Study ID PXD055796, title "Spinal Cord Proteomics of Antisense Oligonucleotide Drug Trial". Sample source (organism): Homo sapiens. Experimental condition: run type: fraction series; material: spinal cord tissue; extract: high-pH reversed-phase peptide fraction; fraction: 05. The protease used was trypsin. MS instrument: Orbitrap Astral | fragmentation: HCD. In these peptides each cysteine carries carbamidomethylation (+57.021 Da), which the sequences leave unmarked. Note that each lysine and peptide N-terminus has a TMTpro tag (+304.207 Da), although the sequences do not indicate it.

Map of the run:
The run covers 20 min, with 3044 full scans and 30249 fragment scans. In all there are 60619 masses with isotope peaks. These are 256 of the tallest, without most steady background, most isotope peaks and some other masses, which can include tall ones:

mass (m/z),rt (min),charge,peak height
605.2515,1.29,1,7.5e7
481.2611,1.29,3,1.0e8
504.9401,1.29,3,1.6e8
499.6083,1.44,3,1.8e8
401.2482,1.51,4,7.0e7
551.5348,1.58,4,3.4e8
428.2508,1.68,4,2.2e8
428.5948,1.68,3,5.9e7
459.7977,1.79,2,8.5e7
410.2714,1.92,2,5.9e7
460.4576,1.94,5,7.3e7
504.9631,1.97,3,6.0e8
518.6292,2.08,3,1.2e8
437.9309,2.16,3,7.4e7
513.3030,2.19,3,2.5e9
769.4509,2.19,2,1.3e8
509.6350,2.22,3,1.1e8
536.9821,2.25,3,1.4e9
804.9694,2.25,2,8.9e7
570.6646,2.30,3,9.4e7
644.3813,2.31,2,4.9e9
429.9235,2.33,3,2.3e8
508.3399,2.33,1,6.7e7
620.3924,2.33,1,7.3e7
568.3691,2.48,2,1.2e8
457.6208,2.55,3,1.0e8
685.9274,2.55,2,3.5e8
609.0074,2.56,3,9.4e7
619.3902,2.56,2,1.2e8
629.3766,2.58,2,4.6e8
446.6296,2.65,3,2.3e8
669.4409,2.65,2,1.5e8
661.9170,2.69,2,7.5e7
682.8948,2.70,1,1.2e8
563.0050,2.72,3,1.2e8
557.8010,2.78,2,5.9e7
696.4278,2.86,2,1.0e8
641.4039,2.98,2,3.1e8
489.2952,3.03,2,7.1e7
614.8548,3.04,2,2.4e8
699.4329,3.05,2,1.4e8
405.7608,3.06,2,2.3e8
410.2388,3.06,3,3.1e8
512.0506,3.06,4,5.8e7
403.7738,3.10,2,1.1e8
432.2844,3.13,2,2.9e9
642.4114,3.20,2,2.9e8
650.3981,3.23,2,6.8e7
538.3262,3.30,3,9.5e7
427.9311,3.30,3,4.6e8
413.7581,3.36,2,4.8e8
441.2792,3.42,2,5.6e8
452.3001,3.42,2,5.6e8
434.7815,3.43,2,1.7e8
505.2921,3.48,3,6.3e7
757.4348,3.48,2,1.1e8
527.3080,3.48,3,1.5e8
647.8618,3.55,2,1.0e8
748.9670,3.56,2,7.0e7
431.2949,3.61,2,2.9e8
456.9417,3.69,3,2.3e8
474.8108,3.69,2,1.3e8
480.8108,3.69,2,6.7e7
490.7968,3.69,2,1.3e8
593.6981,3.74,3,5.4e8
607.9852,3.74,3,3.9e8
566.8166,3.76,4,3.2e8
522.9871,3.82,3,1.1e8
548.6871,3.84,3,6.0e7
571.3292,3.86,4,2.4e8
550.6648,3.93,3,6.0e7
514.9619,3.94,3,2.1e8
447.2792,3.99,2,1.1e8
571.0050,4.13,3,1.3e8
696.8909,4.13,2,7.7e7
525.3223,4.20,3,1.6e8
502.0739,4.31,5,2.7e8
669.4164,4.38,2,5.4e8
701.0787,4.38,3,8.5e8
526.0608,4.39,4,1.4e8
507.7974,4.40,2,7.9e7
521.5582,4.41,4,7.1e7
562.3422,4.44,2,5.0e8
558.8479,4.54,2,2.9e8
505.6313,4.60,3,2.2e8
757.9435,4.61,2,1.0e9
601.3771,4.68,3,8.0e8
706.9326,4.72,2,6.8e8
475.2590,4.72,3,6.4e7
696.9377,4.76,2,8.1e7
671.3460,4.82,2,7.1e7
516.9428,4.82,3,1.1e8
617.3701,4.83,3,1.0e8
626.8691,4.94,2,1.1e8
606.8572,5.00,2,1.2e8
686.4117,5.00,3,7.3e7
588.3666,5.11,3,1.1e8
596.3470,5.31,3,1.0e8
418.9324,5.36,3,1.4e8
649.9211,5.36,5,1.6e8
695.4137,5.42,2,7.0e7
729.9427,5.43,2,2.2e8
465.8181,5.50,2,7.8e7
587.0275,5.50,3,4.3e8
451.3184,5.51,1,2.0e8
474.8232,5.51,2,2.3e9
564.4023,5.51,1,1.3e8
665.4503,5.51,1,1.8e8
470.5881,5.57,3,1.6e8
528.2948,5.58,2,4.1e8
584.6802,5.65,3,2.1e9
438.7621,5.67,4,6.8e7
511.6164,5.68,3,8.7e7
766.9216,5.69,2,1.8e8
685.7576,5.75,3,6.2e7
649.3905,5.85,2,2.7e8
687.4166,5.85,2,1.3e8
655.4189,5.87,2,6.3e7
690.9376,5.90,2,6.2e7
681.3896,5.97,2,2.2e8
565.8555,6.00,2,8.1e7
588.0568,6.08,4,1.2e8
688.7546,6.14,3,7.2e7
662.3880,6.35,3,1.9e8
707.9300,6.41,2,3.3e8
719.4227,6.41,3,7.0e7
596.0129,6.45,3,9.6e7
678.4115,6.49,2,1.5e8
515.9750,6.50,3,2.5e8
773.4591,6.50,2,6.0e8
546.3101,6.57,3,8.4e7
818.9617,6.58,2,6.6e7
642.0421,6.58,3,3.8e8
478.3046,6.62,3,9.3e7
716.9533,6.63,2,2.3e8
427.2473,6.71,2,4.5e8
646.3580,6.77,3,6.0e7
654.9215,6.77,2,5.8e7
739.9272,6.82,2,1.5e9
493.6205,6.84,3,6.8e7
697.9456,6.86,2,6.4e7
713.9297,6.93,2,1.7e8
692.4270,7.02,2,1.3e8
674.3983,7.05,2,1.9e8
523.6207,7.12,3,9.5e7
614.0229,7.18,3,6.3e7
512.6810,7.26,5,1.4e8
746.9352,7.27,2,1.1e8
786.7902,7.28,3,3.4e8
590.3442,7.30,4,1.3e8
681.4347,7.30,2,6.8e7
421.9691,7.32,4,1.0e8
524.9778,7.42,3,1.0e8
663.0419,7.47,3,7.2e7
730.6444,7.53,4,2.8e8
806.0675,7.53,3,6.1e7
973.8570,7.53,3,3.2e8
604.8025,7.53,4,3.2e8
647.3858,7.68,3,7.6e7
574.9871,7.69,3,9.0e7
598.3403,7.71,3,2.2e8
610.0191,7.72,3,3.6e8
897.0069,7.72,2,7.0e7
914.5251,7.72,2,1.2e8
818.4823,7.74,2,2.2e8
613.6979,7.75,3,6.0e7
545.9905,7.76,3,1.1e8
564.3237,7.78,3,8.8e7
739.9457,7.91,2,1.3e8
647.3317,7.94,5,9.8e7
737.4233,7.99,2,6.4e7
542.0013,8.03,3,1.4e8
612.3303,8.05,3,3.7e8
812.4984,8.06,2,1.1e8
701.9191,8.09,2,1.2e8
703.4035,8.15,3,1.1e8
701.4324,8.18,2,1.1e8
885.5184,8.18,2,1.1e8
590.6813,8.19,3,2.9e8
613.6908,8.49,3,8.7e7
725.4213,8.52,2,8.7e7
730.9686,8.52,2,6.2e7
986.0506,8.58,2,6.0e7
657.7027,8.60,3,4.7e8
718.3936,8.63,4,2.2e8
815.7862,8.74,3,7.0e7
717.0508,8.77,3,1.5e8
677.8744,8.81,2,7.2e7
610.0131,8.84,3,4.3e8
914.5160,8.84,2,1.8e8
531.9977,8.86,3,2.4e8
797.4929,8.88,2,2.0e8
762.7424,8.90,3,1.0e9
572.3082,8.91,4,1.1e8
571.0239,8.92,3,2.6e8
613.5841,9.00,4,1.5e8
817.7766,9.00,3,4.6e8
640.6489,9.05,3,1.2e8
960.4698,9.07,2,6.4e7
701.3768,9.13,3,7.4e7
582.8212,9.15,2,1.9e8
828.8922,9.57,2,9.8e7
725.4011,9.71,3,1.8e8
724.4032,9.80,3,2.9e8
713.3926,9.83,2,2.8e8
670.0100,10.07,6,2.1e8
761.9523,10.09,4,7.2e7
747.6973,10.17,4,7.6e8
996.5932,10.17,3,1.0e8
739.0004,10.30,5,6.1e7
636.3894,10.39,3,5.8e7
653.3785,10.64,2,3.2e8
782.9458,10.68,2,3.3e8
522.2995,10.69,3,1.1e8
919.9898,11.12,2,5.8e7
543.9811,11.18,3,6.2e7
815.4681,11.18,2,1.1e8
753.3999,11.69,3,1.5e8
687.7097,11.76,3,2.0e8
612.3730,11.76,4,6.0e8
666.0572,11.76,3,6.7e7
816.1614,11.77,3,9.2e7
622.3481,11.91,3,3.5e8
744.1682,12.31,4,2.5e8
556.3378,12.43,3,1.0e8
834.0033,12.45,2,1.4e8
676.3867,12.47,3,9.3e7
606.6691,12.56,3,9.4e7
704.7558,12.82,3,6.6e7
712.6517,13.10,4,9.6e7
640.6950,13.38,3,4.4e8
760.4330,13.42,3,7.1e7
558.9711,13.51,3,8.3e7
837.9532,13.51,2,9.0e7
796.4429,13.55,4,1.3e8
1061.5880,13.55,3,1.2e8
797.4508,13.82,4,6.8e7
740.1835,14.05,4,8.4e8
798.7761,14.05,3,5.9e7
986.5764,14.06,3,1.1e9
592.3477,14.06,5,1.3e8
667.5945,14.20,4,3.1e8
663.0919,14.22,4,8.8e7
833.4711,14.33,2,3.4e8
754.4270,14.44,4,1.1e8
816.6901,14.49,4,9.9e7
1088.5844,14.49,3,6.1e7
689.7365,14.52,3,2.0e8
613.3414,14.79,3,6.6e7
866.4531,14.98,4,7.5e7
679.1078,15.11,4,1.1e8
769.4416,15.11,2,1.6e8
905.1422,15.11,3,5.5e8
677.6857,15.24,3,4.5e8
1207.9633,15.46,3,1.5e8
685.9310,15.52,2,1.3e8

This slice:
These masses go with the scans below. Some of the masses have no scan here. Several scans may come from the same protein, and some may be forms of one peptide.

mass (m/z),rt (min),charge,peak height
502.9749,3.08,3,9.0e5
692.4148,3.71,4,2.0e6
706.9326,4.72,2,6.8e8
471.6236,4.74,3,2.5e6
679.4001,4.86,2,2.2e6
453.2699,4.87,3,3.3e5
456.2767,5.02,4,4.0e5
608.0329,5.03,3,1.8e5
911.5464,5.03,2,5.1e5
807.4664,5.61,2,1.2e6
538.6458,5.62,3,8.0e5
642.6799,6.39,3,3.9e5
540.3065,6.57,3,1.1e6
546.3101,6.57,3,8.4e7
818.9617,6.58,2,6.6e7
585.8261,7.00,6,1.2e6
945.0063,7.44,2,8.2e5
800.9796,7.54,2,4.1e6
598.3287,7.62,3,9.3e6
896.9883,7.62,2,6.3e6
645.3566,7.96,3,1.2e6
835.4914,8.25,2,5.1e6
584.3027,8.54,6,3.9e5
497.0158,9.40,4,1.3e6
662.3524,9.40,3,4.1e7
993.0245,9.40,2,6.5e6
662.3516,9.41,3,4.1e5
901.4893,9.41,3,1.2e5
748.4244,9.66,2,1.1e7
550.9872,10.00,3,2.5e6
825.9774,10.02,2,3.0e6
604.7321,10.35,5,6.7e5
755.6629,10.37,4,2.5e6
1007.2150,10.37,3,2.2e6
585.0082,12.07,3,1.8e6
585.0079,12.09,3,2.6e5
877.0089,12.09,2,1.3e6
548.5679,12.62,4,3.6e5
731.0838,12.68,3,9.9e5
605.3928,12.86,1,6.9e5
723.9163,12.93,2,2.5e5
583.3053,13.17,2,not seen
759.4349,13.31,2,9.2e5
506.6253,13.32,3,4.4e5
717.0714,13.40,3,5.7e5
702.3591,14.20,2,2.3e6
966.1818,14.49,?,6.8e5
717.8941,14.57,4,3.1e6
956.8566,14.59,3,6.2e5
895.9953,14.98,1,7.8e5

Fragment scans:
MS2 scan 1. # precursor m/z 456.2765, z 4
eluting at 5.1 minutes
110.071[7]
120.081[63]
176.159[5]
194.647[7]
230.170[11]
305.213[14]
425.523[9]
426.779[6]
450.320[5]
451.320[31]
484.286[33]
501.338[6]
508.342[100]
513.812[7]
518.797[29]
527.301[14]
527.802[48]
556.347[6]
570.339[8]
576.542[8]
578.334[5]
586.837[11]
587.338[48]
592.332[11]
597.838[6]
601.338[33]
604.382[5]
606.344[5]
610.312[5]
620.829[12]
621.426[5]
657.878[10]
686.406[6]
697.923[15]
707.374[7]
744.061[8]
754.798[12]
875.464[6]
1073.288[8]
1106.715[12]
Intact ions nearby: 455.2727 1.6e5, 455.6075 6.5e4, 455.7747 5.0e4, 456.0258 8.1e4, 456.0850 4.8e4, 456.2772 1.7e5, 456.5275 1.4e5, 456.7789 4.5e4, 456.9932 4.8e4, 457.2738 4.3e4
Candidate sequences:
1) KDDSFLGK	99%
Source protein: Alpha-parvin (PARVA, Q9NVD7)
Peak assignments:
451.320  y1
508.342  y2
621.426  y3
426.779  b2(2+)
484.286  b3(2+)
527.802  b4(2+)
601.338  b5(2+)
657.878  b6(2+)
518.797  b4-H2O(2+)
592.332  b5-H2O(2+)
120.081  imm. F
305.213  tag ion

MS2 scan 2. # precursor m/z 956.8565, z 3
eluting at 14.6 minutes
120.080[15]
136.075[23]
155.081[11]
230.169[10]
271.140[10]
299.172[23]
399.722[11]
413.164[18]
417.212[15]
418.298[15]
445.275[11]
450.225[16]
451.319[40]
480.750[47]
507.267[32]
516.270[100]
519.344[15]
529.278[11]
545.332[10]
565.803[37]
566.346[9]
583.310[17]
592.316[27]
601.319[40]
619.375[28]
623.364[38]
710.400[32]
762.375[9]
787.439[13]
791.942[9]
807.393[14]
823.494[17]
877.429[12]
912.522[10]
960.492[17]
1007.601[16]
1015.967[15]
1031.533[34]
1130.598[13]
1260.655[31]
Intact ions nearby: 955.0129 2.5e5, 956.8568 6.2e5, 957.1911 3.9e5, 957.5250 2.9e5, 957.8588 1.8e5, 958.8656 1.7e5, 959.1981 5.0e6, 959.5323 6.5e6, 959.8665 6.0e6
Candidate sequences:
1) SINPDEAVAYGAAVQAAILSGDK	90%
Source protein: Heat shock cognate 71 kDa protein (HSPA8, P11142)
Peak assignments:
451.319  y1
566.346  y2
623.364  y3
710.400  y4
823.494  y5
1007.601  y7
619.375  b3
960.492  b6
1031.533  b7
1130.598  b8
271.140  internal QAA
299.172  internal AVQ
413.164  internal PDEA
136.075  imm. Y

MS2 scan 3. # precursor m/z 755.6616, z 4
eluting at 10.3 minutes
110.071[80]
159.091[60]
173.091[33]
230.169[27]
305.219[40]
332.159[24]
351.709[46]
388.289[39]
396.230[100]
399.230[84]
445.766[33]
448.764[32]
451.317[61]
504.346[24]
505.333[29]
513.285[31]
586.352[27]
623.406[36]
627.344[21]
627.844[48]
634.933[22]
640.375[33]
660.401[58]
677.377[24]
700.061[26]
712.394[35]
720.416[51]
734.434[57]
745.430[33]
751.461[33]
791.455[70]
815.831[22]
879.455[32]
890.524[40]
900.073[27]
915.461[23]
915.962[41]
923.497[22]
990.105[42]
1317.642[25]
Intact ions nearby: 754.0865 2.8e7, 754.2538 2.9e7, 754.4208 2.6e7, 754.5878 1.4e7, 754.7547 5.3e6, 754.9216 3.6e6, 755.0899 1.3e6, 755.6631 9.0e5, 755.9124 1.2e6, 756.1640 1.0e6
Candidate sequences:
1) TVTNAVVTVPAYFN[Deamidated]DSQRQATK	65%
2) TVTNAVVTVPAYFNDSQ[Deamidated]RQATK	25%
3) anything else	10%
Source protein: Heat shock cognate 71 kDa protein (HSPA8, P11142)
Peak assignments, assuming the first:
451.317  y1
623.406  y3
751.461  y4
915.962  y13(2+)
505.333  b2
720.416  b4
791.455  b5
890.524  b6
734.434  y4-NH3
445.766  y5-NH3(2+)
332.159  internal PAY

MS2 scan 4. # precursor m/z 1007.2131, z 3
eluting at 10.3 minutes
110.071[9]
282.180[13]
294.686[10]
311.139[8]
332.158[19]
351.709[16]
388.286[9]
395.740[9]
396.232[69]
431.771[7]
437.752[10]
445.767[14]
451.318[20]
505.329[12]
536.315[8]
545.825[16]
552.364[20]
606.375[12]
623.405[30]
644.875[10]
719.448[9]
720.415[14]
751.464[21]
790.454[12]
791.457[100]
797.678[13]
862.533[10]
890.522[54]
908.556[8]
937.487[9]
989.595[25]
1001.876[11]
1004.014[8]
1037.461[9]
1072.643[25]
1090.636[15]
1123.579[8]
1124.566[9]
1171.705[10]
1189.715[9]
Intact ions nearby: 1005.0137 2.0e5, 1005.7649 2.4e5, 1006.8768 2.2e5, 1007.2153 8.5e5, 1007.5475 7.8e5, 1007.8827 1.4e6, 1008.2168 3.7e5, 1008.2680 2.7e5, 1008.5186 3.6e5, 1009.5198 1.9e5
Candidate sequences:
1) TVTNAVVTVPAYFN[Deamidated]DSQRQATK	45%
2) TVTNAVVTVPAYFNDSQRQ[Deamidated]ATK	25%
3) TVTNAVVTVPAYFNDSQ[Deamidated]RQATK	20%
Source protein: Heat shock cognate 71 kDa protein (HSPA8, P11142)
Peak assignments, assuming the first:
451.318  y1
552.364  y2
623.405  y3
751.464  y4
505.329  b2
606.375  b3
720.415  b4
791.457  b5
890.522  b6
989.595  b7
1090.636  b8
1189.715  b9
445.767  y5-NH3(2+)
1072.643  b8-H2O
1171.705  b9-H2O
862.533  a6
311.139  internal YF
332.158  internal PAY

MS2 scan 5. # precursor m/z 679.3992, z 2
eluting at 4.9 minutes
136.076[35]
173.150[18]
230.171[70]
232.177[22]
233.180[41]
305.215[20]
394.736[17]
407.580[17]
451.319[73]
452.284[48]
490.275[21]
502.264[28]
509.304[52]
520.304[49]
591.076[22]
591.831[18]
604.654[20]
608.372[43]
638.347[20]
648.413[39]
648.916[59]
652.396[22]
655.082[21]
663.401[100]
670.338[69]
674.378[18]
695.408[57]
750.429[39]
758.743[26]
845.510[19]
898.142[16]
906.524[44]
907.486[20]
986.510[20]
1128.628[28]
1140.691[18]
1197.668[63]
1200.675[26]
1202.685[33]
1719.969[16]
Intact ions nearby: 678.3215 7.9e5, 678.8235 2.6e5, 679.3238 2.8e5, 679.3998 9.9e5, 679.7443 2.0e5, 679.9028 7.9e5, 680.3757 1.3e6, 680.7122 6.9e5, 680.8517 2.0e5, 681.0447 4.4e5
Candidate sequences:
1) FGVSPDK	98%
Source protein: Valine--tRNA ligase (VARS1, P26640)
Peak assignments:
451.319  y1
663.401  y3
750.429  y4
906.524  y6
452.284  b1
509.304  b2
608.372  b3
695.408  b4
907.486  b6
305.215  tag ion

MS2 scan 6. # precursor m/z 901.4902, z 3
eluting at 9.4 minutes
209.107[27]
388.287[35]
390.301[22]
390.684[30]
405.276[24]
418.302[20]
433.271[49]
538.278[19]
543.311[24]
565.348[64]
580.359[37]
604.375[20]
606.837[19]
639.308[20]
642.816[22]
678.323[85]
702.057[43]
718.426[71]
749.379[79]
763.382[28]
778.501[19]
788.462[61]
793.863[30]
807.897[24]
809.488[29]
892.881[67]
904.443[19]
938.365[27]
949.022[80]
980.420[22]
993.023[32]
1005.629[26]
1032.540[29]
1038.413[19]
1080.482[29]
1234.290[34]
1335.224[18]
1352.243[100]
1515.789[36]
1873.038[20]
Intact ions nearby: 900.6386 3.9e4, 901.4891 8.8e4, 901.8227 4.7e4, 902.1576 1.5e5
Candidate sequences:
1) LWNPGCDHAGIATQVVVEK	99%
Source protein: Valine--tRNA ligase (VARS1, P26640)
Peak assignments:
580.359  y2
778.501  y4
1005.629  y6
993.023  y16(2+)
418.302  b1
604.375  b2
718.426  b3
1032.540  b6
642.816  b8(2+)
678.323  b9(2+)
763.382  b11(2+)
904.443  b14-H2O(2+)
390.301  a1

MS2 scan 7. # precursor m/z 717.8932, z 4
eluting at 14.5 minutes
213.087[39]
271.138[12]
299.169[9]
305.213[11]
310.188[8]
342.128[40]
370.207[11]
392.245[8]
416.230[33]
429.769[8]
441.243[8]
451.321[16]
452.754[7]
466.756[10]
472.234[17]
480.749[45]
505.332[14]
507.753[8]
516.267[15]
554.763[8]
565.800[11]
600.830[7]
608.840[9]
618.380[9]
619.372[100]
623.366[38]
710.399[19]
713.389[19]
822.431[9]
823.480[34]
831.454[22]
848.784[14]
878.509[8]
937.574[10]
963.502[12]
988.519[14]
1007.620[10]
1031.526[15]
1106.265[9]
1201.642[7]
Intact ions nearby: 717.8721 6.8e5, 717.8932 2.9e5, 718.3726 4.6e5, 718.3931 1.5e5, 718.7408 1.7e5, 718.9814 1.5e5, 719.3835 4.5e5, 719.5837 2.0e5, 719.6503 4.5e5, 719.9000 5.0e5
The same neutral mass as scan 2, at another charge and at about the same time. Recurring here: that scan's b3, b7, y1, y3, y4, y5 and y7.
Candidate sequences:
1) SINPDEAVAYGAAVQAAILSGDK	99%
Source protein: Heat shock cognate 71 kDa protein (HSPA8, P11142)
Peak assignments:
451.321  y1
623.366  y3
710.399  y4
823.480  y5
1007.620  y7
392.245  b1
505.332  b2
619.372  b3
831.454  b5
1031.526  b7
1201.642  b9
713.389  precursor-H2O(4+)
213.087  internal PD
271.138  internal QAA
299.169  internal AVQ
342.128  internal PDE
370.207  internal AAVQ
305.213  tag ion

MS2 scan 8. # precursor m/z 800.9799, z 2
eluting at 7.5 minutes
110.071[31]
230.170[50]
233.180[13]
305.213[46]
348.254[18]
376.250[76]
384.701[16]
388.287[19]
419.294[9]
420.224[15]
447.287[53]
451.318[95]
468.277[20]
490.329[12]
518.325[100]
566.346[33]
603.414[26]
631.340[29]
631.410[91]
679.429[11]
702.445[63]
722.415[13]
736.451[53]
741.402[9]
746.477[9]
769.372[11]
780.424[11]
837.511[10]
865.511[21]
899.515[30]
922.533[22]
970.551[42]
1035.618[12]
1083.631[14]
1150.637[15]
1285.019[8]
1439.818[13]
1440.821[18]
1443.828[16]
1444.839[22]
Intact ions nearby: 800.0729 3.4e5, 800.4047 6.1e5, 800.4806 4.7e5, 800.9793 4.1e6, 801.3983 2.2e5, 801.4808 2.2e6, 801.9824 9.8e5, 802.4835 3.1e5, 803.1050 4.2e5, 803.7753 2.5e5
Candidate sequences:
1) AAAIAYGLDK	65%
2) AAALAYGLDK	30%
Leucine and isoleucine cannot be told apart here.
Source protein: Heat shock cognate 71 kDa protein (HSPA8, P11142) (or a close relative)
Peak assignments, assuming the first:
451.318  y1
566.346  y2
679.429  y3
736.451  y4
899.515  y5
970.551  y6
1083.631  y7
376.250  b1
447.287  b2
518.325  b3
631.410  b4
702.445  b5
865.511  b6
922.533  b7
1035.618  b8
1150.637  b9
348.254  a1
419.294  a2
490.329  a3
603.414  a4
837.511  a6
305.213  tag ion

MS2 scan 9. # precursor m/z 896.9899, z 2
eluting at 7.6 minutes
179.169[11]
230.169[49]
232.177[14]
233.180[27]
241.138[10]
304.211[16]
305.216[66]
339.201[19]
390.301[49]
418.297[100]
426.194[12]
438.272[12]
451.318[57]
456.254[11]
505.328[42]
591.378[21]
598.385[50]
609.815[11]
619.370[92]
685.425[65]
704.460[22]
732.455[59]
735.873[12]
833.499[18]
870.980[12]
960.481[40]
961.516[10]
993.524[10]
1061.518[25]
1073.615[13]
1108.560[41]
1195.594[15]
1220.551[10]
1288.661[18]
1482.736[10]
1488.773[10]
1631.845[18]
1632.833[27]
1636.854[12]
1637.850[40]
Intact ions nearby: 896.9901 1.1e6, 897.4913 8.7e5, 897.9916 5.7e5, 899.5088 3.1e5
Candidate sequences:
1) ISNITCDSFK	99%
Source protein: Phytanoyl-CoA hydroxylase-interacting protein-like (PHYHIPL, Q96FC7)
Peak assignments:
451.318  y1
598.385  y2
685.425  y3
960.481  y5
1061.518  y6
1288.661  y8
418.297  b1
505.328  b2
619.370  b3
732.455  b4
833.499  b5
993.524  b6
1108.560  b7
1195.594  b8
390.301  a1
591.378  a3
704.460  a4

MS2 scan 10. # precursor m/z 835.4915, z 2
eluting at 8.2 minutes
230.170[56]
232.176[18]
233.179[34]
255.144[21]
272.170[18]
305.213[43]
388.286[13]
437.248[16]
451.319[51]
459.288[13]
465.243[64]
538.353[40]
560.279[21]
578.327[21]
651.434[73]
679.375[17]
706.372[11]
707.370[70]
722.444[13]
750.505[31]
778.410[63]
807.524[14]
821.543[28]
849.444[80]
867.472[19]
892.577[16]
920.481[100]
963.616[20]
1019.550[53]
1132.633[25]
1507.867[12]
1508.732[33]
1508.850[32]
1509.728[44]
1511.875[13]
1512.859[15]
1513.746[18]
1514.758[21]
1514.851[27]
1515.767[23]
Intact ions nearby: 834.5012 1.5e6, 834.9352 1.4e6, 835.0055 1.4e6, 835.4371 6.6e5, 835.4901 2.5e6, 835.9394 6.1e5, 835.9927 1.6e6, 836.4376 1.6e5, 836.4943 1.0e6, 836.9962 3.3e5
Candidate sequences: no confident match

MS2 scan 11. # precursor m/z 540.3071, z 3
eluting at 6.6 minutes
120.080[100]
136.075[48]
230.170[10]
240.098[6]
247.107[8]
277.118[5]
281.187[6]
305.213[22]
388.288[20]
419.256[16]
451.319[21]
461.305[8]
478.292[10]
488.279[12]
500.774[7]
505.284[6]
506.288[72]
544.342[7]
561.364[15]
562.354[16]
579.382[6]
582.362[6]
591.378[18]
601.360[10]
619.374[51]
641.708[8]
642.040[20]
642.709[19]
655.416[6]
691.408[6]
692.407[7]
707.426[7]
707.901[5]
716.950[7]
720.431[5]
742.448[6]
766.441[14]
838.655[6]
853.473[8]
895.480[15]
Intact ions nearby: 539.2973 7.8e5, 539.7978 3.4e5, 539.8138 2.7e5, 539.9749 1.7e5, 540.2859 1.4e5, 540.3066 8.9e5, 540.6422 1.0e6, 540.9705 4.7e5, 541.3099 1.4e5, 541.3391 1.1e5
Candidate sequences:
1) NSLFE[Dehydrated]YQK	80%
2) anything else	20%
Source protein: Fibrinogen alpha chain (FGA, P02671), if the peptide is right
Peak assignments:
451.319  y1
579.382  y2
742.448  y3
853.473  y4
500.774  y5(2+)
419.256  b1
506.288  b2
619.374  b3
766.441  b4
561.364  y2-H2O
562.354  y2-NH3
488.279  b2-H2O
601.360  b3-H2O
478.292  a2
591.378  a3
120.080  imm. F
136.075  imm. Y
305.213  tag ion

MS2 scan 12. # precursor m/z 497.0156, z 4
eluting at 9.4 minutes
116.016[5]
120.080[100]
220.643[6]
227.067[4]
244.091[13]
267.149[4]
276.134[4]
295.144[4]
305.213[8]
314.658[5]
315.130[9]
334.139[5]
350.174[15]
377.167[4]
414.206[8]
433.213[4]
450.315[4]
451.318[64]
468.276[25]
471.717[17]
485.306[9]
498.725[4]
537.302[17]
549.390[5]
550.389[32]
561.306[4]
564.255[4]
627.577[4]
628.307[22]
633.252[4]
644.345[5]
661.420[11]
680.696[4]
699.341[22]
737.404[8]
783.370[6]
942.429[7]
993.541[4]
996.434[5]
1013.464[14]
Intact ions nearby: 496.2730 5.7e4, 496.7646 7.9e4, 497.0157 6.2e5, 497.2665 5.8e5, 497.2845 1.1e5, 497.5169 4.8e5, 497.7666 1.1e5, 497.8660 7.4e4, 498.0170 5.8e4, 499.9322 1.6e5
Candidate sequences:
1) YCAQDAFFQVK	99%
Source protein: Delta(3,5)-Delta(2,4)-dienoyl-CoA isomerase, mitochondrial (ECH1, Q13011)
Peak assignments:
451.318  y1
550.389  y2
468.276  b1
628.307  b2
699.341  b3
942.429  b5
1013.464  b6
661.420  y3-NH3
996.434  b6-NH3
244.091  internal QD
267.149  internal FF-CO
276.134  internal FQ
295.144  internal FF
315.130  internal AQD
334.139  internal DAF
120.080  imm. F
305.213  tag ion

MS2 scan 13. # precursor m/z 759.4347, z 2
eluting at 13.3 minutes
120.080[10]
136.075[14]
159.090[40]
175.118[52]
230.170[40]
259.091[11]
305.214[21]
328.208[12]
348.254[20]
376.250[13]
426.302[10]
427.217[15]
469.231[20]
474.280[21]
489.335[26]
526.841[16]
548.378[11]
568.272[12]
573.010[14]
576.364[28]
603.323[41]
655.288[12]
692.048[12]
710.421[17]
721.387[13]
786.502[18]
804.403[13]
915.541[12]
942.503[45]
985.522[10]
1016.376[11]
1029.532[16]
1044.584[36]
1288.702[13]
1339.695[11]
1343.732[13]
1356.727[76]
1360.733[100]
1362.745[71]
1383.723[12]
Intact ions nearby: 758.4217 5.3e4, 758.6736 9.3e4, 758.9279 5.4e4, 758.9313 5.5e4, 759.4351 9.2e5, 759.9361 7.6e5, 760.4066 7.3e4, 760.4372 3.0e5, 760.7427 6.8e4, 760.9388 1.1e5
Candidate sequences:
1) ALSPLEEWLR	99%
Source protein: Valine--tRNA ligase (VARS1, P26640)
Peak assignments:
175.118  y1
474.280  y3
603.323  y4
942.503  y7
1029.532  y8
376.250  b1
489.335  b2
576.364  b3
786.502  b5
915.541  b6
1044.584  b7
348.254  a1
259.091  internal EE
427.217  internal SPLE
159.090  imm. W
305.214  tag ion

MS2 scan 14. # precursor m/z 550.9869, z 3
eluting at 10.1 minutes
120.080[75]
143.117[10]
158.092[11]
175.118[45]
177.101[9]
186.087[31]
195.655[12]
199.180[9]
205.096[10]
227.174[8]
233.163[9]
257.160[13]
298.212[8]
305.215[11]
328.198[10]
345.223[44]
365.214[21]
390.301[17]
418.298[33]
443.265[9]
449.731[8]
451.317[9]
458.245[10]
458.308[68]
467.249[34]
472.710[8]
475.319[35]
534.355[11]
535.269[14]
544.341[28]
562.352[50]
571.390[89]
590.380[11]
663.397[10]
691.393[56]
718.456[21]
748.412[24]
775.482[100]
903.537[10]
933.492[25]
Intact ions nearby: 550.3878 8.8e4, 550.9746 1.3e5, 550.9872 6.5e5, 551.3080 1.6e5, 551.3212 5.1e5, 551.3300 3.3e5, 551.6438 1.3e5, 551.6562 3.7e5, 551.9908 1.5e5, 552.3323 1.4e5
Candidate sequences:
1) IGSEGQGFLIAVR	99%
Source protein: Isobutyryl-CoA dehydrogenase, mitochondrial (ACAD8, Q9UKU7)
Peak assignments:
175.118  y1
345.223  y3
458.308  y4
571.390  y5
718.456  y6
775.482  y7
903.537  y8
418.298  b1
475.319  b2
562.352  b3
691.393  b4
748.412  b5
933.492  b7
158.092  y1-NH3
257.160  y2-NH3
328.198  y3-NH3
544.341  b3-H2O
390.301  a1
534.355  a3
663.397  a4
177.101  internal GF-CO
186.087  internal GQ
199.180  internal LI-CO
205.096  internal GF
227.174  internal LI
298.212  internal LIA
120.080  imm. F
305.215  tag ion

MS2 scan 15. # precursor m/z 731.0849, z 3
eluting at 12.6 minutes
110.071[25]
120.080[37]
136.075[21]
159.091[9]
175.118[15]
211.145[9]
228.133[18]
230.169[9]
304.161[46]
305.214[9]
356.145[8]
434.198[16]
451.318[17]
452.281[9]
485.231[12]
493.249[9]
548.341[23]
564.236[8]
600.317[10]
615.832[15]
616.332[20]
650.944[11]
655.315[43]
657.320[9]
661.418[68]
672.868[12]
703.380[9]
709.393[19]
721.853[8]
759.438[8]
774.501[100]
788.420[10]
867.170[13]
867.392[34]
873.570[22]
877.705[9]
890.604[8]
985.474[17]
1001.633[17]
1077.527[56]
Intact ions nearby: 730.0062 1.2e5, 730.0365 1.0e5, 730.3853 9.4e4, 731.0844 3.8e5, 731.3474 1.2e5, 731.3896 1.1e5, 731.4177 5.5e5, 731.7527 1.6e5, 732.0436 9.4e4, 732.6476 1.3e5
Candidate sequences:
1) VSGILVQLPLPDHVDER	99%
Source protein: Bifunctional methylenetetrahydrofolate dehydrogenase/cyclohydrolase 2, mitochondrial (MTHFD2L, Q9H903)
Peak assignments:
175.118  y1
304.161  y2
655.315  y5
867.392  y7
434.198  y7(2+)
1077.527  y9
661.418  b4
774.501  b5
873.570  b6
1001.633  b7
211.145  internal LP
228.133  internal VQ
452.281  internal QLPL
564.236  internal PDHVD
110.071  imm. H
305.214  tag ion

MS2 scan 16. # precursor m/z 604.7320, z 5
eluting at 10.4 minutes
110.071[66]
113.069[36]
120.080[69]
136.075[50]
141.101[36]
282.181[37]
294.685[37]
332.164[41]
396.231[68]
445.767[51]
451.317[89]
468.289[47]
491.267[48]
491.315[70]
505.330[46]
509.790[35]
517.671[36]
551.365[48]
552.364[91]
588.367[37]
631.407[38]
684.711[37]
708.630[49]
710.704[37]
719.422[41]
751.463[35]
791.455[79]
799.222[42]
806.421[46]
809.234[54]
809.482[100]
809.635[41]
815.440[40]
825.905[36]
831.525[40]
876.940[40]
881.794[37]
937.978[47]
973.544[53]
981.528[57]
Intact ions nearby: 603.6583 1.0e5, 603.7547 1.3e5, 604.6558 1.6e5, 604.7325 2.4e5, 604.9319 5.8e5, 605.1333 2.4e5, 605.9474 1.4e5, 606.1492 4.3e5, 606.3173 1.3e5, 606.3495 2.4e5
Candidate sequences:
1) TVTNAVVTVPAYFN[Deamidated]DSQRQATK	60%
2) TVTNAVVTVPAYFNDSQ[Deamidated]RQATK	20%
3) anything else	20%
Source protein: Heat shock cognate 71 kDa protein (HSPA8, P11142), if the peptide is right
Peak assignments, assuming the first:
451.317  y1
552.364  y2
751.463  y4
710.704  y16(3+)
505.330  b2
791.455  b5
445.767  y5-NH3(2+)
588.367  b3-H2O
120.080  imm. F
136.075  imm. Y

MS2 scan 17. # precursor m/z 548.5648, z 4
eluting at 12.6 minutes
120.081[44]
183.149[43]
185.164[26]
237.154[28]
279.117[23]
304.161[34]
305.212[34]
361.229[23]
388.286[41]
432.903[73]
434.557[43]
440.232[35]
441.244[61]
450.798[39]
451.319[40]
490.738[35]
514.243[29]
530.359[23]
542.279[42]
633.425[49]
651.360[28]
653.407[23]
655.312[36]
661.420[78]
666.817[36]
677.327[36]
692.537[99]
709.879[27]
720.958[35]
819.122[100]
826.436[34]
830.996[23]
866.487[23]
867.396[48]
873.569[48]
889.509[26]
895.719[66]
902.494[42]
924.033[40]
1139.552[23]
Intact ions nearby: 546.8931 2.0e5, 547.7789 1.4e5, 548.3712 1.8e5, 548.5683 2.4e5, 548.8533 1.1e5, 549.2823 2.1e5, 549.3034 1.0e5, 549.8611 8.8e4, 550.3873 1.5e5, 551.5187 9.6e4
The same neutral mass as scan 15, in a different charge state and at about the same time. The peaks in common include that scan's b4, b6, y2, y5 and y7.
Candidate sequences:
1) VSGILVQLPLPDHVDER	90%
Source protein: Bifunctional methylenetetrahydrofolate dehydrogenase/cyclohydrolase 2, mitochondrial (MTHFD2L, Q9H903)
Peak assignments:
304.161  y2
655.312  y5
867.396  y7
490.738  y8(2+)
440.232  y11(3+)
661.420  b4
873.569  b6
633.425  a4
305.212  tag ion

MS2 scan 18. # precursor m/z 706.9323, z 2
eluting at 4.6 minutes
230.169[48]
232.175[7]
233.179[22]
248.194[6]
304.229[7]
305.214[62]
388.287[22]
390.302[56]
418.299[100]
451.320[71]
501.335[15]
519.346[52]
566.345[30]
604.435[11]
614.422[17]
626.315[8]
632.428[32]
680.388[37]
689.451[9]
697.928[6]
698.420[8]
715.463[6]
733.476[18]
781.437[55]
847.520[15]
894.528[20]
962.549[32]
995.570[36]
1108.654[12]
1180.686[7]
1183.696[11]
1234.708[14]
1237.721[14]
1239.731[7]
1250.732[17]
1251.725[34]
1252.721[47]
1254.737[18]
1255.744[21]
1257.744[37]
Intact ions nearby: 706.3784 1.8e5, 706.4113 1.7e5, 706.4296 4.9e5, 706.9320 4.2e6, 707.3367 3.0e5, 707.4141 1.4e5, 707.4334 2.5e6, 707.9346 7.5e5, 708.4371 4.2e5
Candidate sequences:
1) ITITNDK	90%
2) ITLTNDK	5%
Leucine and isoleucine cannot be told apart here.
Source protein: Heat shock cognate 71 kDa protein (HSPA8, P11142) (or a close relative)
Peak assignments, assuming the first:
451.320  y1
566.345  y2
680.388  y3
781.437  y4
894.528  y5
995.570  y6
418.299  b1
519.346  b2
632.428  b3
733.476  b4
847.520  b5
962.549  b6
501.335  b2-H2O
614.422  b3-H2O
715.463  b4-H2O
390.302  a1
604.435  a3
697.928  precursor-H2O(2+)
698.420  precursor-NH3(2+)
305.214  tag ion

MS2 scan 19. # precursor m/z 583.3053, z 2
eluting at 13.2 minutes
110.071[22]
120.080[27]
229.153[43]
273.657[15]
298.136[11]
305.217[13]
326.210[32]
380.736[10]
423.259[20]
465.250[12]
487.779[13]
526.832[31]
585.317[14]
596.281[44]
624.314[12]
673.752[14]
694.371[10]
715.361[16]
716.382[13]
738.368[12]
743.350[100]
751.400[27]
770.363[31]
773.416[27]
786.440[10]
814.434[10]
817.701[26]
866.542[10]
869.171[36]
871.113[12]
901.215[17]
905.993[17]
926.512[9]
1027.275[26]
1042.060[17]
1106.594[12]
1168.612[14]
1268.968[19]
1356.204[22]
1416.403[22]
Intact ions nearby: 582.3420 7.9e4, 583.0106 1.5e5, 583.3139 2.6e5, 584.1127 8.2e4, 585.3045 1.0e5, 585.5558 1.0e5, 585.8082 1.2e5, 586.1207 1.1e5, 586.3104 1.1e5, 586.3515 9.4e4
Candidate sequences:
1) CMFPPPL	95%
Source protein: E3 ubiquitin-protein ligase Praja-1 (PJA1, Q8NG27)
Peak assignments:
229.153  y2
326.210  y3
423.259  y4
465.250  b1
596.281  b2
743.350  b3
715.361  a3
120.080  imm. F

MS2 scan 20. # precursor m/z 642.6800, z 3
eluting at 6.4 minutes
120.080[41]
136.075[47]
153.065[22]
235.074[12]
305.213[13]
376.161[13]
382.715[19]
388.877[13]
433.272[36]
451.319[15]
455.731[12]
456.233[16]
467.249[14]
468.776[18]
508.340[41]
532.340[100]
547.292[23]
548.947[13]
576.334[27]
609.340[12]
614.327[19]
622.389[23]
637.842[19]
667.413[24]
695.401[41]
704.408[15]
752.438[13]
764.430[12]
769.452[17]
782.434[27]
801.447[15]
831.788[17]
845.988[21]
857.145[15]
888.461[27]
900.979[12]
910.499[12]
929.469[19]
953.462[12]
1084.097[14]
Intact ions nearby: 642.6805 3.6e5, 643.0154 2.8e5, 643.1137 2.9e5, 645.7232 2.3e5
Candidate sequences:
1) GAVYSM[Oxidation]VEFNGK	99%
Source protein: DNA damage-binding protein 1 (DDB1, Q16531)
Peak assignments:
451.319  y1
508.340  y2
769.452  y4
433.272  b2
532.340  b3
695.401  b4
782.434  b5
929.469  b6
764.430  b5-H2O
667.413  a4
235.074  internal SM[Oxidation]
120.080  imm. F
136.075  imm. Y
305.213  tag ion

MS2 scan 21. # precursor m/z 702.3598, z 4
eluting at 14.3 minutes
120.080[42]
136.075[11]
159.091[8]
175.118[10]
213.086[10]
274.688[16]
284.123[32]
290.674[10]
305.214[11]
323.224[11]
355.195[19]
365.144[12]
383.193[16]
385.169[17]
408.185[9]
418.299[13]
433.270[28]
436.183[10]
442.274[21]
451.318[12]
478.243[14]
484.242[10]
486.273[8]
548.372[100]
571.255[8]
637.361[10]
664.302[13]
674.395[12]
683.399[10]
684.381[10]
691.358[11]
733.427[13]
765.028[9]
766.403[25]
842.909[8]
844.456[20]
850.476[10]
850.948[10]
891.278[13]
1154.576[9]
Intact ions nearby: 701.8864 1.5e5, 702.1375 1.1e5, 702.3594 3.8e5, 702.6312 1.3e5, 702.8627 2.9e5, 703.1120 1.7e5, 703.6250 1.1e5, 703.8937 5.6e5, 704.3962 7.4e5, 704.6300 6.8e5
Candidate sequences:
1) QFGEPLASNQYLQFTLADMATR via the M+1 peak	90%
Source protein: Isobutyryl-CoA dehydrogenase, mitochondrial (ACAD8, Q9UKU7)
Peak assignments:
175.118  y1
478.243  y4
664.302  y6
433.270  b1
637.361  b3
766.403  b4
284.123  internal GEP
120.080  imm. F
136.075  imm. Y
305.214  tag ion

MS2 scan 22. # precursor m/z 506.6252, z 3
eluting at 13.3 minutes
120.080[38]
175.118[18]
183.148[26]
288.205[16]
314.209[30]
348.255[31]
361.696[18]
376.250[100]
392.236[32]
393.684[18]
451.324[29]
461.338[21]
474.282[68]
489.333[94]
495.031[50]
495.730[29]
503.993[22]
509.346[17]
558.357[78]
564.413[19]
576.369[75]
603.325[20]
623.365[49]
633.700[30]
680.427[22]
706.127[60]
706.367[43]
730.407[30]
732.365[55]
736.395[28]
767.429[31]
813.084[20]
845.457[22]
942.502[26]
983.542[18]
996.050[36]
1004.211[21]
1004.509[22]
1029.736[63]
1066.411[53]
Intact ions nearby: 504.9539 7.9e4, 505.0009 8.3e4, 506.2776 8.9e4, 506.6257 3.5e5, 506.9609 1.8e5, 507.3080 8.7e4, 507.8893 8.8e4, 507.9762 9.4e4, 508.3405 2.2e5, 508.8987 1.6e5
The same neutral mass as scan 13, at another charge and at about the same time. Shared peaks include that scan's b1, b2, b3, y1, y3, y4 and y7.
Candidate sequences:
1) ALSPLEEWLR	99%
Source protein: Valine--tRNA ligase (VARS1, P26640)
Peak assignments:
175.118  y1
288.205  y2
474.282  y3
603.325  y4
732.365  y5
845.457  y6
942.502  y7
376.250  b1
489.333  b2
576.369  b3
558.357  b3-H2O
348.255  a1
461.338  a2

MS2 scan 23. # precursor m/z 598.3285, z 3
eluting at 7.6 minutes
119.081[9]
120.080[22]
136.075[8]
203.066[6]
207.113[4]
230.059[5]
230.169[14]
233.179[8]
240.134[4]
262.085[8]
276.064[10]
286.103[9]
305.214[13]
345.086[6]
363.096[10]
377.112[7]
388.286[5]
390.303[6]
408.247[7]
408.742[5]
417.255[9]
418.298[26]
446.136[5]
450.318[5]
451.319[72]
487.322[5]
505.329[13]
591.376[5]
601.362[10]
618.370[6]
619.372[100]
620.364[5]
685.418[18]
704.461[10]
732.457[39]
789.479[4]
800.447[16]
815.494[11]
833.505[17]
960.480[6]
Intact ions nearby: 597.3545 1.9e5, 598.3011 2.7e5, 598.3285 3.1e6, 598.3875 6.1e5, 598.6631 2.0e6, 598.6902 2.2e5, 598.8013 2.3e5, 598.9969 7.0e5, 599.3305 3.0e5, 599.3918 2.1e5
Same neutral mass as scan 9, in a different charge state and at about the same time. Recurring here: that scan's b1, b2, b3, b4, b5, y1, y3 and y5.
Candidate sequences:
1) ISNITCDSFK	99%
Source protein: Phytanoyl-CoA hydroxylase-interacting protein-like (PHYHIPL, Q96FC7)
Peak assignments:
451.319  y1
685.418  y3
800.447  y4
960.480  y5
418.298  b1
505.329  b2
619.372  b3
732.457  b4
833.505  b5
487.322  b2-H2O
601.362  b3-H2O
815.494  b5-H2O
390.303  a1
591.376  a3
704.461  a4
203.066  internal DS
262.085  internal TC
276.064  internal CD
345.086  internal CDS-H2O
363.096  internal CDS
377.112  internal TCD
120.080  imm. F
305.214  tag ion

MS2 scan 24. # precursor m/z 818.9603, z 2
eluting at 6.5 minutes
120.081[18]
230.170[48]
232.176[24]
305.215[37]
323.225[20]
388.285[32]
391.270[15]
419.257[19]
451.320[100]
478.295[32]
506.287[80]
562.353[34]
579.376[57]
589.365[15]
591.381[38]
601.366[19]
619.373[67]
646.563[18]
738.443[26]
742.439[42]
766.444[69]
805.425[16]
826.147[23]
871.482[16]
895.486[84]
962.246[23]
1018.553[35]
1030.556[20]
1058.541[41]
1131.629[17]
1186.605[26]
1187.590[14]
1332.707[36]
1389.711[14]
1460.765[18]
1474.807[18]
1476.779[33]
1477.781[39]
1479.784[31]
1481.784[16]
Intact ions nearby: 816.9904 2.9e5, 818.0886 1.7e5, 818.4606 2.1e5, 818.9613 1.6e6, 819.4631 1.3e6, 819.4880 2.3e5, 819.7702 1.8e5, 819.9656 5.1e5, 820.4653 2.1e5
Candidate sequences:
1) NSLFEYQK	99%
Source protein: Fibrinogen alpha chain (FGA, P02671)
Peak assignments:
451.320  y1
579.376  y2
742.439  y3
871.482  y4
1018.553  y5
1131.629  y6
419.257  b1
506.287  b2
619.373  b3
766.444  b4
895.486  b5
1058.541  b6
1186.605  b7
562.353  y2-NH3
601.366  b3-H2O
478.295  a2
591.381  a3
738.443  a4
1030.556  a6
120.081  imm. F
305.215  tag ion

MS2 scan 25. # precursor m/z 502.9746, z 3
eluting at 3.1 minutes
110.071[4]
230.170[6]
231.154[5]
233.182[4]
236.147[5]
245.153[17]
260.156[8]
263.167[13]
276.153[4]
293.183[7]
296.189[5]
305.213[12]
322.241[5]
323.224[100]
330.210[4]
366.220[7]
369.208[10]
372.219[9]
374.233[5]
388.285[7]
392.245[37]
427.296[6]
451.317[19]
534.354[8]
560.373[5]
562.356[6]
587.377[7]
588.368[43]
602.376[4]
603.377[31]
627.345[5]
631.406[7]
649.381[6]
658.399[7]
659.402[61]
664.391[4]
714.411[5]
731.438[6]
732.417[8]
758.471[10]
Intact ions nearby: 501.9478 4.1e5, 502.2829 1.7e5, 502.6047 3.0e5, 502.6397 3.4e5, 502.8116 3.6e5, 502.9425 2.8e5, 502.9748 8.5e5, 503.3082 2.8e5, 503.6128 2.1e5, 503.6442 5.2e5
Candidate sequences:
1) SPVAVQST[Dehydrated]K	80%
2) SPVAVQS[Dehydrated]TK	10%
The site of the modification is ambiguous.
Source protein: Delta(3,5)-Delta(2,4)-dienoyl-CoA isomerase, mitochondrial (ECH1, Q13011)
Peak assignments, assuming the first:
451.317  y1
534.354  y2
392.245  b1
588.368  b3
659.402  b4
758.471  b5
603.377  y3-H2O
731.438  y4-H2O
732.417  y4-NH3
366.220  y4-H2O(2+)
560.373  a3
631.406  a4
305.213  tag ion

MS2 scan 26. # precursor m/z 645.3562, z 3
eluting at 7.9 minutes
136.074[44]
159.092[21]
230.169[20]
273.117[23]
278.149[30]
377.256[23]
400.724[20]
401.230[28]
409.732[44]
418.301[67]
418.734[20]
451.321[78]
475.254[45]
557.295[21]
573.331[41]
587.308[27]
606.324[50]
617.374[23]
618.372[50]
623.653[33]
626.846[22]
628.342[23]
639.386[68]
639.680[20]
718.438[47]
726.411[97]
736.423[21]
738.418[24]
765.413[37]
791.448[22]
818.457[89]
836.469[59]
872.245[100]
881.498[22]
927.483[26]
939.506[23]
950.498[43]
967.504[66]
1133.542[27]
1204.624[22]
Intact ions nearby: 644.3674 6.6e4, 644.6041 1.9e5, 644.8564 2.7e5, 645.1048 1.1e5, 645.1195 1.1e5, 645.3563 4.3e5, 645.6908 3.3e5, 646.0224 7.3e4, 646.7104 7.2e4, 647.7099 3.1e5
Candidate sequences:
1) ISETTMLQSGMK	99%
Source protein: Afadin (AFDN, P55196)
Peak assignments:
451.321  y1
639.386  y3
726.411  y4
418.301  b1
836.469  b5
967.504  b6
418.734  y5-H2O(2+)
818.457  b5-H2O
639.680  precursor-NH3(3+)

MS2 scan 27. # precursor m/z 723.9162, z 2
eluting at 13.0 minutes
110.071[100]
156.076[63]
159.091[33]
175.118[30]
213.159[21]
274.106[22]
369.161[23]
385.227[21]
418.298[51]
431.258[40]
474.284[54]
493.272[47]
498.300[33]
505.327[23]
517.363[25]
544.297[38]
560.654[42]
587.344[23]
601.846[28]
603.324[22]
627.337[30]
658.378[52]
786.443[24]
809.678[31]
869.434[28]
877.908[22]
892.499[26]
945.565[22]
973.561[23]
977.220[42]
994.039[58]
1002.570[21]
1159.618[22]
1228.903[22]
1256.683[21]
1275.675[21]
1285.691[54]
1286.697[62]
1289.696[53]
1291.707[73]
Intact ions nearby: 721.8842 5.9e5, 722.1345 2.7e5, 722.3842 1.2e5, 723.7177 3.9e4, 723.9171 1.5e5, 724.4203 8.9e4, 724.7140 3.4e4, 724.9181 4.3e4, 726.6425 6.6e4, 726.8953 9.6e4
Against scan 22, this peptide measures about 71.04 Da lighter. Recurring here: that scan's y1, y3 and y4. Shifted by that mass: that scan's b2 to 418.298 (b1 here), b3 to 505.327 (b2 here).
Candidate sequences:
1) LSPLEEWLR	99%
Source protein: Valine--tRNA ligase (VARS1, P26640)
Peak assignments:
175.118  y1
474.284  y3
603.324  y4
418.298  b1
505.327  b2
973.561  b6
1159.618  b7
159.091  imm. W

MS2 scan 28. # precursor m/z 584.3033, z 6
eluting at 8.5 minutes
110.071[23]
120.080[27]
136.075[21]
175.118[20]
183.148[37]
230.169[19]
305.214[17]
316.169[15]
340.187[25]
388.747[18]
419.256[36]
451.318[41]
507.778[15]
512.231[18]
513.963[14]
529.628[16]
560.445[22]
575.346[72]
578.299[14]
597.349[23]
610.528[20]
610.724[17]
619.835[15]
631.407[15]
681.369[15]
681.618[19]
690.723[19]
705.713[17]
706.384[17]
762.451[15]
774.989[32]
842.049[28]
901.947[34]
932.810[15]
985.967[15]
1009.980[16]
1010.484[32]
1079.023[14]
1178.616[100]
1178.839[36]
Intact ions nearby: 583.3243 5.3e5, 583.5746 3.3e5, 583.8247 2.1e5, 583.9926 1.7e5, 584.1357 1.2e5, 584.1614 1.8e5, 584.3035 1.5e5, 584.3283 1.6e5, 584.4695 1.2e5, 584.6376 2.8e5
Candidate sequences:
1) NVGMPIAMLLHTDGEHERPGGDATVTIAHR via the M+1 peak	60%
2) anything else	40%
Source protein: Bifunctional methylenetetrahydrofolate dehydrogenase/cyclohydrolase 2, mitochondrial (MTHFD2L, Q9H903), if the peptide is right
Peak assignments:
175.118  y1
597.349  y5
901.947  y17(2+)
1009.980  y19(2+)
419.256  b1
575.346  b3
706.384  b4
316.169  internal IAM
110.071  imm. H
305.214  tag ion
1010.484  y19(2+)+i

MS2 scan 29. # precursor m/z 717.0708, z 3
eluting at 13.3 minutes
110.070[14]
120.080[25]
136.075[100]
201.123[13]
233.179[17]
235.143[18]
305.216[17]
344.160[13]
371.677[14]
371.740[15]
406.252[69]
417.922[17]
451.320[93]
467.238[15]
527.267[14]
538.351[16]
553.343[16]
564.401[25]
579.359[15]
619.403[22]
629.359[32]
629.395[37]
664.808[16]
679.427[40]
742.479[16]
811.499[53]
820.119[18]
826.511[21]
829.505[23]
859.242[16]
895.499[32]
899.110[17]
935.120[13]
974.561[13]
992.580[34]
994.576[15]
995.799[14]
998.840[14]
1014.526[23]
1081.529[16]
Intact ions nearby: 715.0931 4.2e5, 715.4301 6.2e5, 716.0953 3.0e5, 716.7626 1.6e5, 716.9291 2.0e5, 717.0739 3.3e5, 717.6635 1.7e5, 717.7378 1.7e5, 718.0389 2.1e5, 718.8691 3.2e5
Candidate sequences:
1) PNIISYYVSEDLK	99%
Source protein: Switch-associated protein 70 (SWAP70, Q9UH65)
Peak assignments:
451.320  y1
564.401  y2
679.427  y3
895.499  y5
994.576  y6
629.395  b3
742.479  b4
829.505  b5
992.580  b6
811.499  b5-H2O
974.561  b6-H2O
201.123  internal IS
136.075  imm. Y
305.216  tag ion

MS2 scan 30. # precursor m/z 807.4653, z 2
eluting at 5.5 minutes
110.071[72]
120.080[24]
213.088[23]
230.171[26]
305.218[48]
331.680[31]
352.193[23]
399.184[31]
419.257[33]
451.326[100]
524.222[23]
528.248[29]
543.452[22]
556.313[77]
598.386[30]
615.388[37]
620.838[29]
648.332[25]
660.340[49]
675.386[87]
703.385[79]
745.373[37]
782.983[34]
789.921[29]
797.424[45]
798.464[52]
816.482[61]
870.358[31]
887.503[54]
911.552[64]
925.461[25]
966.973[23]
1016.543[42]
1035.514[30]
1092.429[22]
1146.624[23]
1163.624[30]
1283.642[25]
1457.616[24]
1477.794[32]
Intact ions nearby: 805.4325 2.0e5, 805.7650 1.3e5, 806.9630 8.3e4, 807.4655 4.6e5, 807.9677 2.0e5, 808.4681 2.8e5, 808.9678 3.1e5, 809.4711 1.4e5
Candidate sequences:
1) NHFIAEFK	99%
Source protein: Heat shock cognate 71 kDa protein (HSPA8, P11142)
Peak assignments:
451.326  y1
598.386  y2
798.464  y4
911.552  y5
419.257  b1
556.313  b2
703.385  b3
816.482  b4
887.503  b5
1016.543  b6
1163.624  b7
675.386  a3
110.071  imm. H
120.080  imm. F

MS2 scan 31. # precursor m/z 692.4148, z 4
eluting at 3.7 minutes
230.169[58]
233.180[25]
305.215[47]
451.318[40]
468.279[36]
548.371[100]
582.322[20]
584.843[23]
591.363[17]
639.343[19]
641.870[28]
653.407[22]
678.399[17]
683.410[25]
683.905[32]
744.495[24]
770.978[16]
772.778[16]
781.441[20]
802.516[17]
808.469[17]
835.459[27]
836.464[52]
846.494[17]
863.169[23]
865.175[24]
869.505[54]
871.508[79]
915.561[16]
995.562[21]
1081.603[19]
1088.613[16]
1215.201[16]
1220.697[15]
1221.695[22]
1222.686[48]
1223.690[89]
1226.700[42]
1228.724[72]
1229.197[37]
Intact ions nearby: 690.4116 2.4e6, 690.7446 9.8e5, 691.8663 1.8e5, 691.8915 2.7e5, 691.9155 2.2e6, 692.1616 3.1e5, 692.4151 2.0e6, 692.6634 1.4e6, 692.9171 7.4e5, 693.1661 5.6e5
Candidate sequences: no peptide assigned

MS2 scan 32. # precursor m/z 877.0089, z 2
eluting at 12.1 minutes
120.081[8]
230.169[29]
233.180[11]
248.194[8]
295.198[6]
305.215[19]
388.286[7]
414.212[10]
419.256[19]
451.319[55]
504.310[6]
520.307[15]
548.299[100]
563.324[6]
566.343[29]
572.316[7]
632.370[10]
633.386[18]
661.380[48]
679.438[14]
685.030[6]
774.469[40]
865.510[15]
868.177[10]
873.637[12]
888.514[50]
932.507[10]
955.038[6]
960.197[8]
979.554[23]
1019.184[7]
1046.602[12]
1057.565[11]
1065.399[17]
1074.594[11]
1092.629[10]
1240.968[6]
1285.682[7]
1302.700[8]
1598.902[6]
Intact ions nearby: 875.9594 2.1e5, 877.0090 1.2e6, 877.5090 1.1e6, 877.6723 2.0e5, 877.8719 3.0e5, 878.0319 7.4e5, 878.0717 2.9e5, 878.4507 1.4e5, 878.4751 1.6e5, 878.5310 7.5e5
Candidate sequences:
1) NEIINWLDK	99%
Source protein: Heat shock cognate 71 kDa protein (HSPA8, P11142)
Peak assignments:
451.319  y1
566.343  y2
679.438  y3
865.510  y4
979.554  y5
1092.629  y6
419.256  b1
548.299  b2
661.380  b3
774.469  b4
888.514  b5
1074.594  b6
1302.700  b8
1057.565  b6-NH3
1285.682  b8-NH3
520.307  a2
633.386  a3
414.212  internal INW
305.215  tag ion

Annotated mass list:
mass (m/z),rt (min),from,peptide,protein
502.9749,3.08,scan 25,SPVAVQST[Dehydrated]K (site uncertain),ECH1
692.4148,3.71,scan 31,unlabelled,-
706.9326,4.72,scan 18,ITITNDK,HSPA8 (or a close relative)
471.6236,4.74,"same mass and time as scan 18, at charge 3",ITITNDK,HSPA8 (or a close relative)
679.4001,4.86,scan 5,FGVSPDK,VARS1
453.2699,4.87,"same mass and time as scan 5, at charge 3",FGVSPDK,VARS1
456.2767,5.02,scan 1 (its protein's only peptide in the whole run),KDDSFLGK,PARVA (rests on one peptide)
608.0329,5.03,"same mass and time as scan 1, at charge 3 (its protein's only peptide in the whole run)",KDDSFLGK,PARVA (rests on one peptide)
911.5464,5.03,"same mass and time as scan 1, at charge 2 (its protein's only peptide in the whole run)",KDDSFLGK,PARVA (rests on one peptide)
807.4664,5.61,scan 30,NHFIAEFK,HSPA8
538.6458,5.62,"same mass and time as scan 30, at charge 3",NHFIAEFK,HSPA8
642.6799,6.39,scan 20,GAVYSM[Oxidation]VEFNGK,DDB1
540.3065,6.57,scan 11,NSLFE[Dehydrated]YQK (uncertain),"FGA, if the peptide is right"
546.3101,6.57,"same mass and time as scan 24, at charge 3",NSLFEYQK,FGA
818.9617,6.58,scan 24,NSLFEYQK,FGA
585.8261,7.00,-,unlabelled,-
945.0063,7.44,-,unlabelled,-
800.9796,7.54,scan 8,AAAIAYGLDK (I or L uncertain),HSPA8 (or a close relative)
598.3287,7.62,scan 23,ISNITCDSFK,PHYHIPL
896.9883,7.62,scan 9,ISNITCDSFK,PHYHIPL
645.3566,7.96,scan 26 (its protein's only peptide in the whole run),ISETTMLQSGMK,AFDN (rests on one peptide)
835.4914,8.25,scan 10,unlabelled,-
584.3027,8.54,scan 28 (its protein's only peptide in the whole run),NVGMPIAMLLHTDGEHERPGGDATVTIAHR via the M+1 peak (uncertain),"MTHFD2L, if the peptide is right (rests on one peptide)"
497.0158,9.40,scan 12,YCAQDAFFQVK,ECH1
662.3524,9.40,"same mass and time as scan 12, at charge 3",YCAQDAFFQVK,ECH1
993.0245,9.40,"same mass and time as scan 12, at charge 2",YCAQDAFFQVK,ECH1
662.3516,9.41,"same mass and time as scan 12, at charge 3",YCAQDAFFQVK,ECH1
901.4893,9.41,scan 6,LWNPGCDHAGIATQVVVEK,VARS1
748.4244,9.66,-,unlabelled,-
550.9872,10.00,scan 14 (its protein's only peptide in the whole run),IGSEGQGFLIAVR,ACAD8 (rests on one peptide)
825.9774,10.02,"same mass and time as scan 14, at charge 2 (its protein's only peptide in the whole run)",IGSEGQGFLIAVR,ACAD8 (rests on one peptide)
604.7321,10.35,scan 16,TVTNAVVTVPAYFN[Deamidated]DSQRQATK (uncertain),"HSPA8, if the peptide is right"
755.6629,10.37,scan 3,TVTNAVVTVPAYFN[Deamidated]DSQRQATK (uncertain),HSPA8
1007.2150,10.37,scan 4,TVTNAVVTVPAYFN[Deamidated]DSQRQATK (uncertain),HSPA8
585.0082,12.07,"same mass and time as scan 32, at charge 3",NEIINWLDK,HSPA8
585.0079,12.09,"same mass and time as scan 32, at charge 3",NEIINWLDK,HSPA8
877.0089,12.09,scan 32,NEIINWLDK,HSPA8
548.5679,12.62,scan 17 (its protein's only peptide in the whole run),VSGILVQLPLPDHVDER,MTHFD2L (rests on one peptide)
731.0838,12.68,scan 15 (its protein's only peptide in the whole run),VSGILVQLPLPDHVDER,MTHFD2L (rests on one peptide)
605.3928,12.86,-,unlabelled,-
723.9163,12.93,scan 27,LSPLEEWLR,VARS1
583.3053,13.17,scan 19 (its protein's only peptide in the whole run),CMFPPPL,PJA1 (rests on one peptide)
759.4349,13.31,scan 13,ALSPLEEWLR,VARS1
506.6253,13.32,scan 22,ALSPLEEWLR,VARS1
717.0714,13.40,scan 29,PNIISYYVSEDLK,SWAP70
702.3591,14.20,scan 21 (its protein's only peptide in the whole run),QFGEPLASNQYLQFTLADMATR via the M+1 peak,ACAD8 (rests on one peptide)
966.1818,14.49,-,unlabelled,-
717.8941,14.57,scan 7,SINPDEAVAYGAAVQAAILSGDK,HSPA8
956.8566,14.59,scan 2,SINPDEAVAYGAAVQAAILSGDK,HSPA8
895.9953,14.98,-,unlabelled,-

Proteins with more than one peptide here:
- Scans 2, 3, 4, 7, 8, 18, 30 and 32: 6 peptides of Heat shock cognate 71 kDa protein (HSPA8, P11142). These scans cover residues 138-159, 178-187, 239-246, 362-384, 501-507 and 575-583 of its 646 residues. 2 of the peptides could also come from a close relative. Scan 16 may belong here too.
- Scans 5, 6, 13, 22 and 27: 4 peptides of Valine--tRNA ligase (VARS1, P26640). These scans cover residues 138-147, 376-394 and 771-777 of its 1264 residues.
- Scans 12 and 25: 2 peptides of Delta(3,5)-Delta(2,4)-dienoyl-CoA isomerase, mitochondrial (ECH1, Q13011). These scans cover residues 186-196 and 268-276 of its 328 residues.
- Scans 14 and 21: 2 peptides of Isobutyryl-CoA dehydrogenase, mitochondrial (ACAD8, Q9UKU7). These scans cover residues 259-271 and 304-325 of its 415 residues.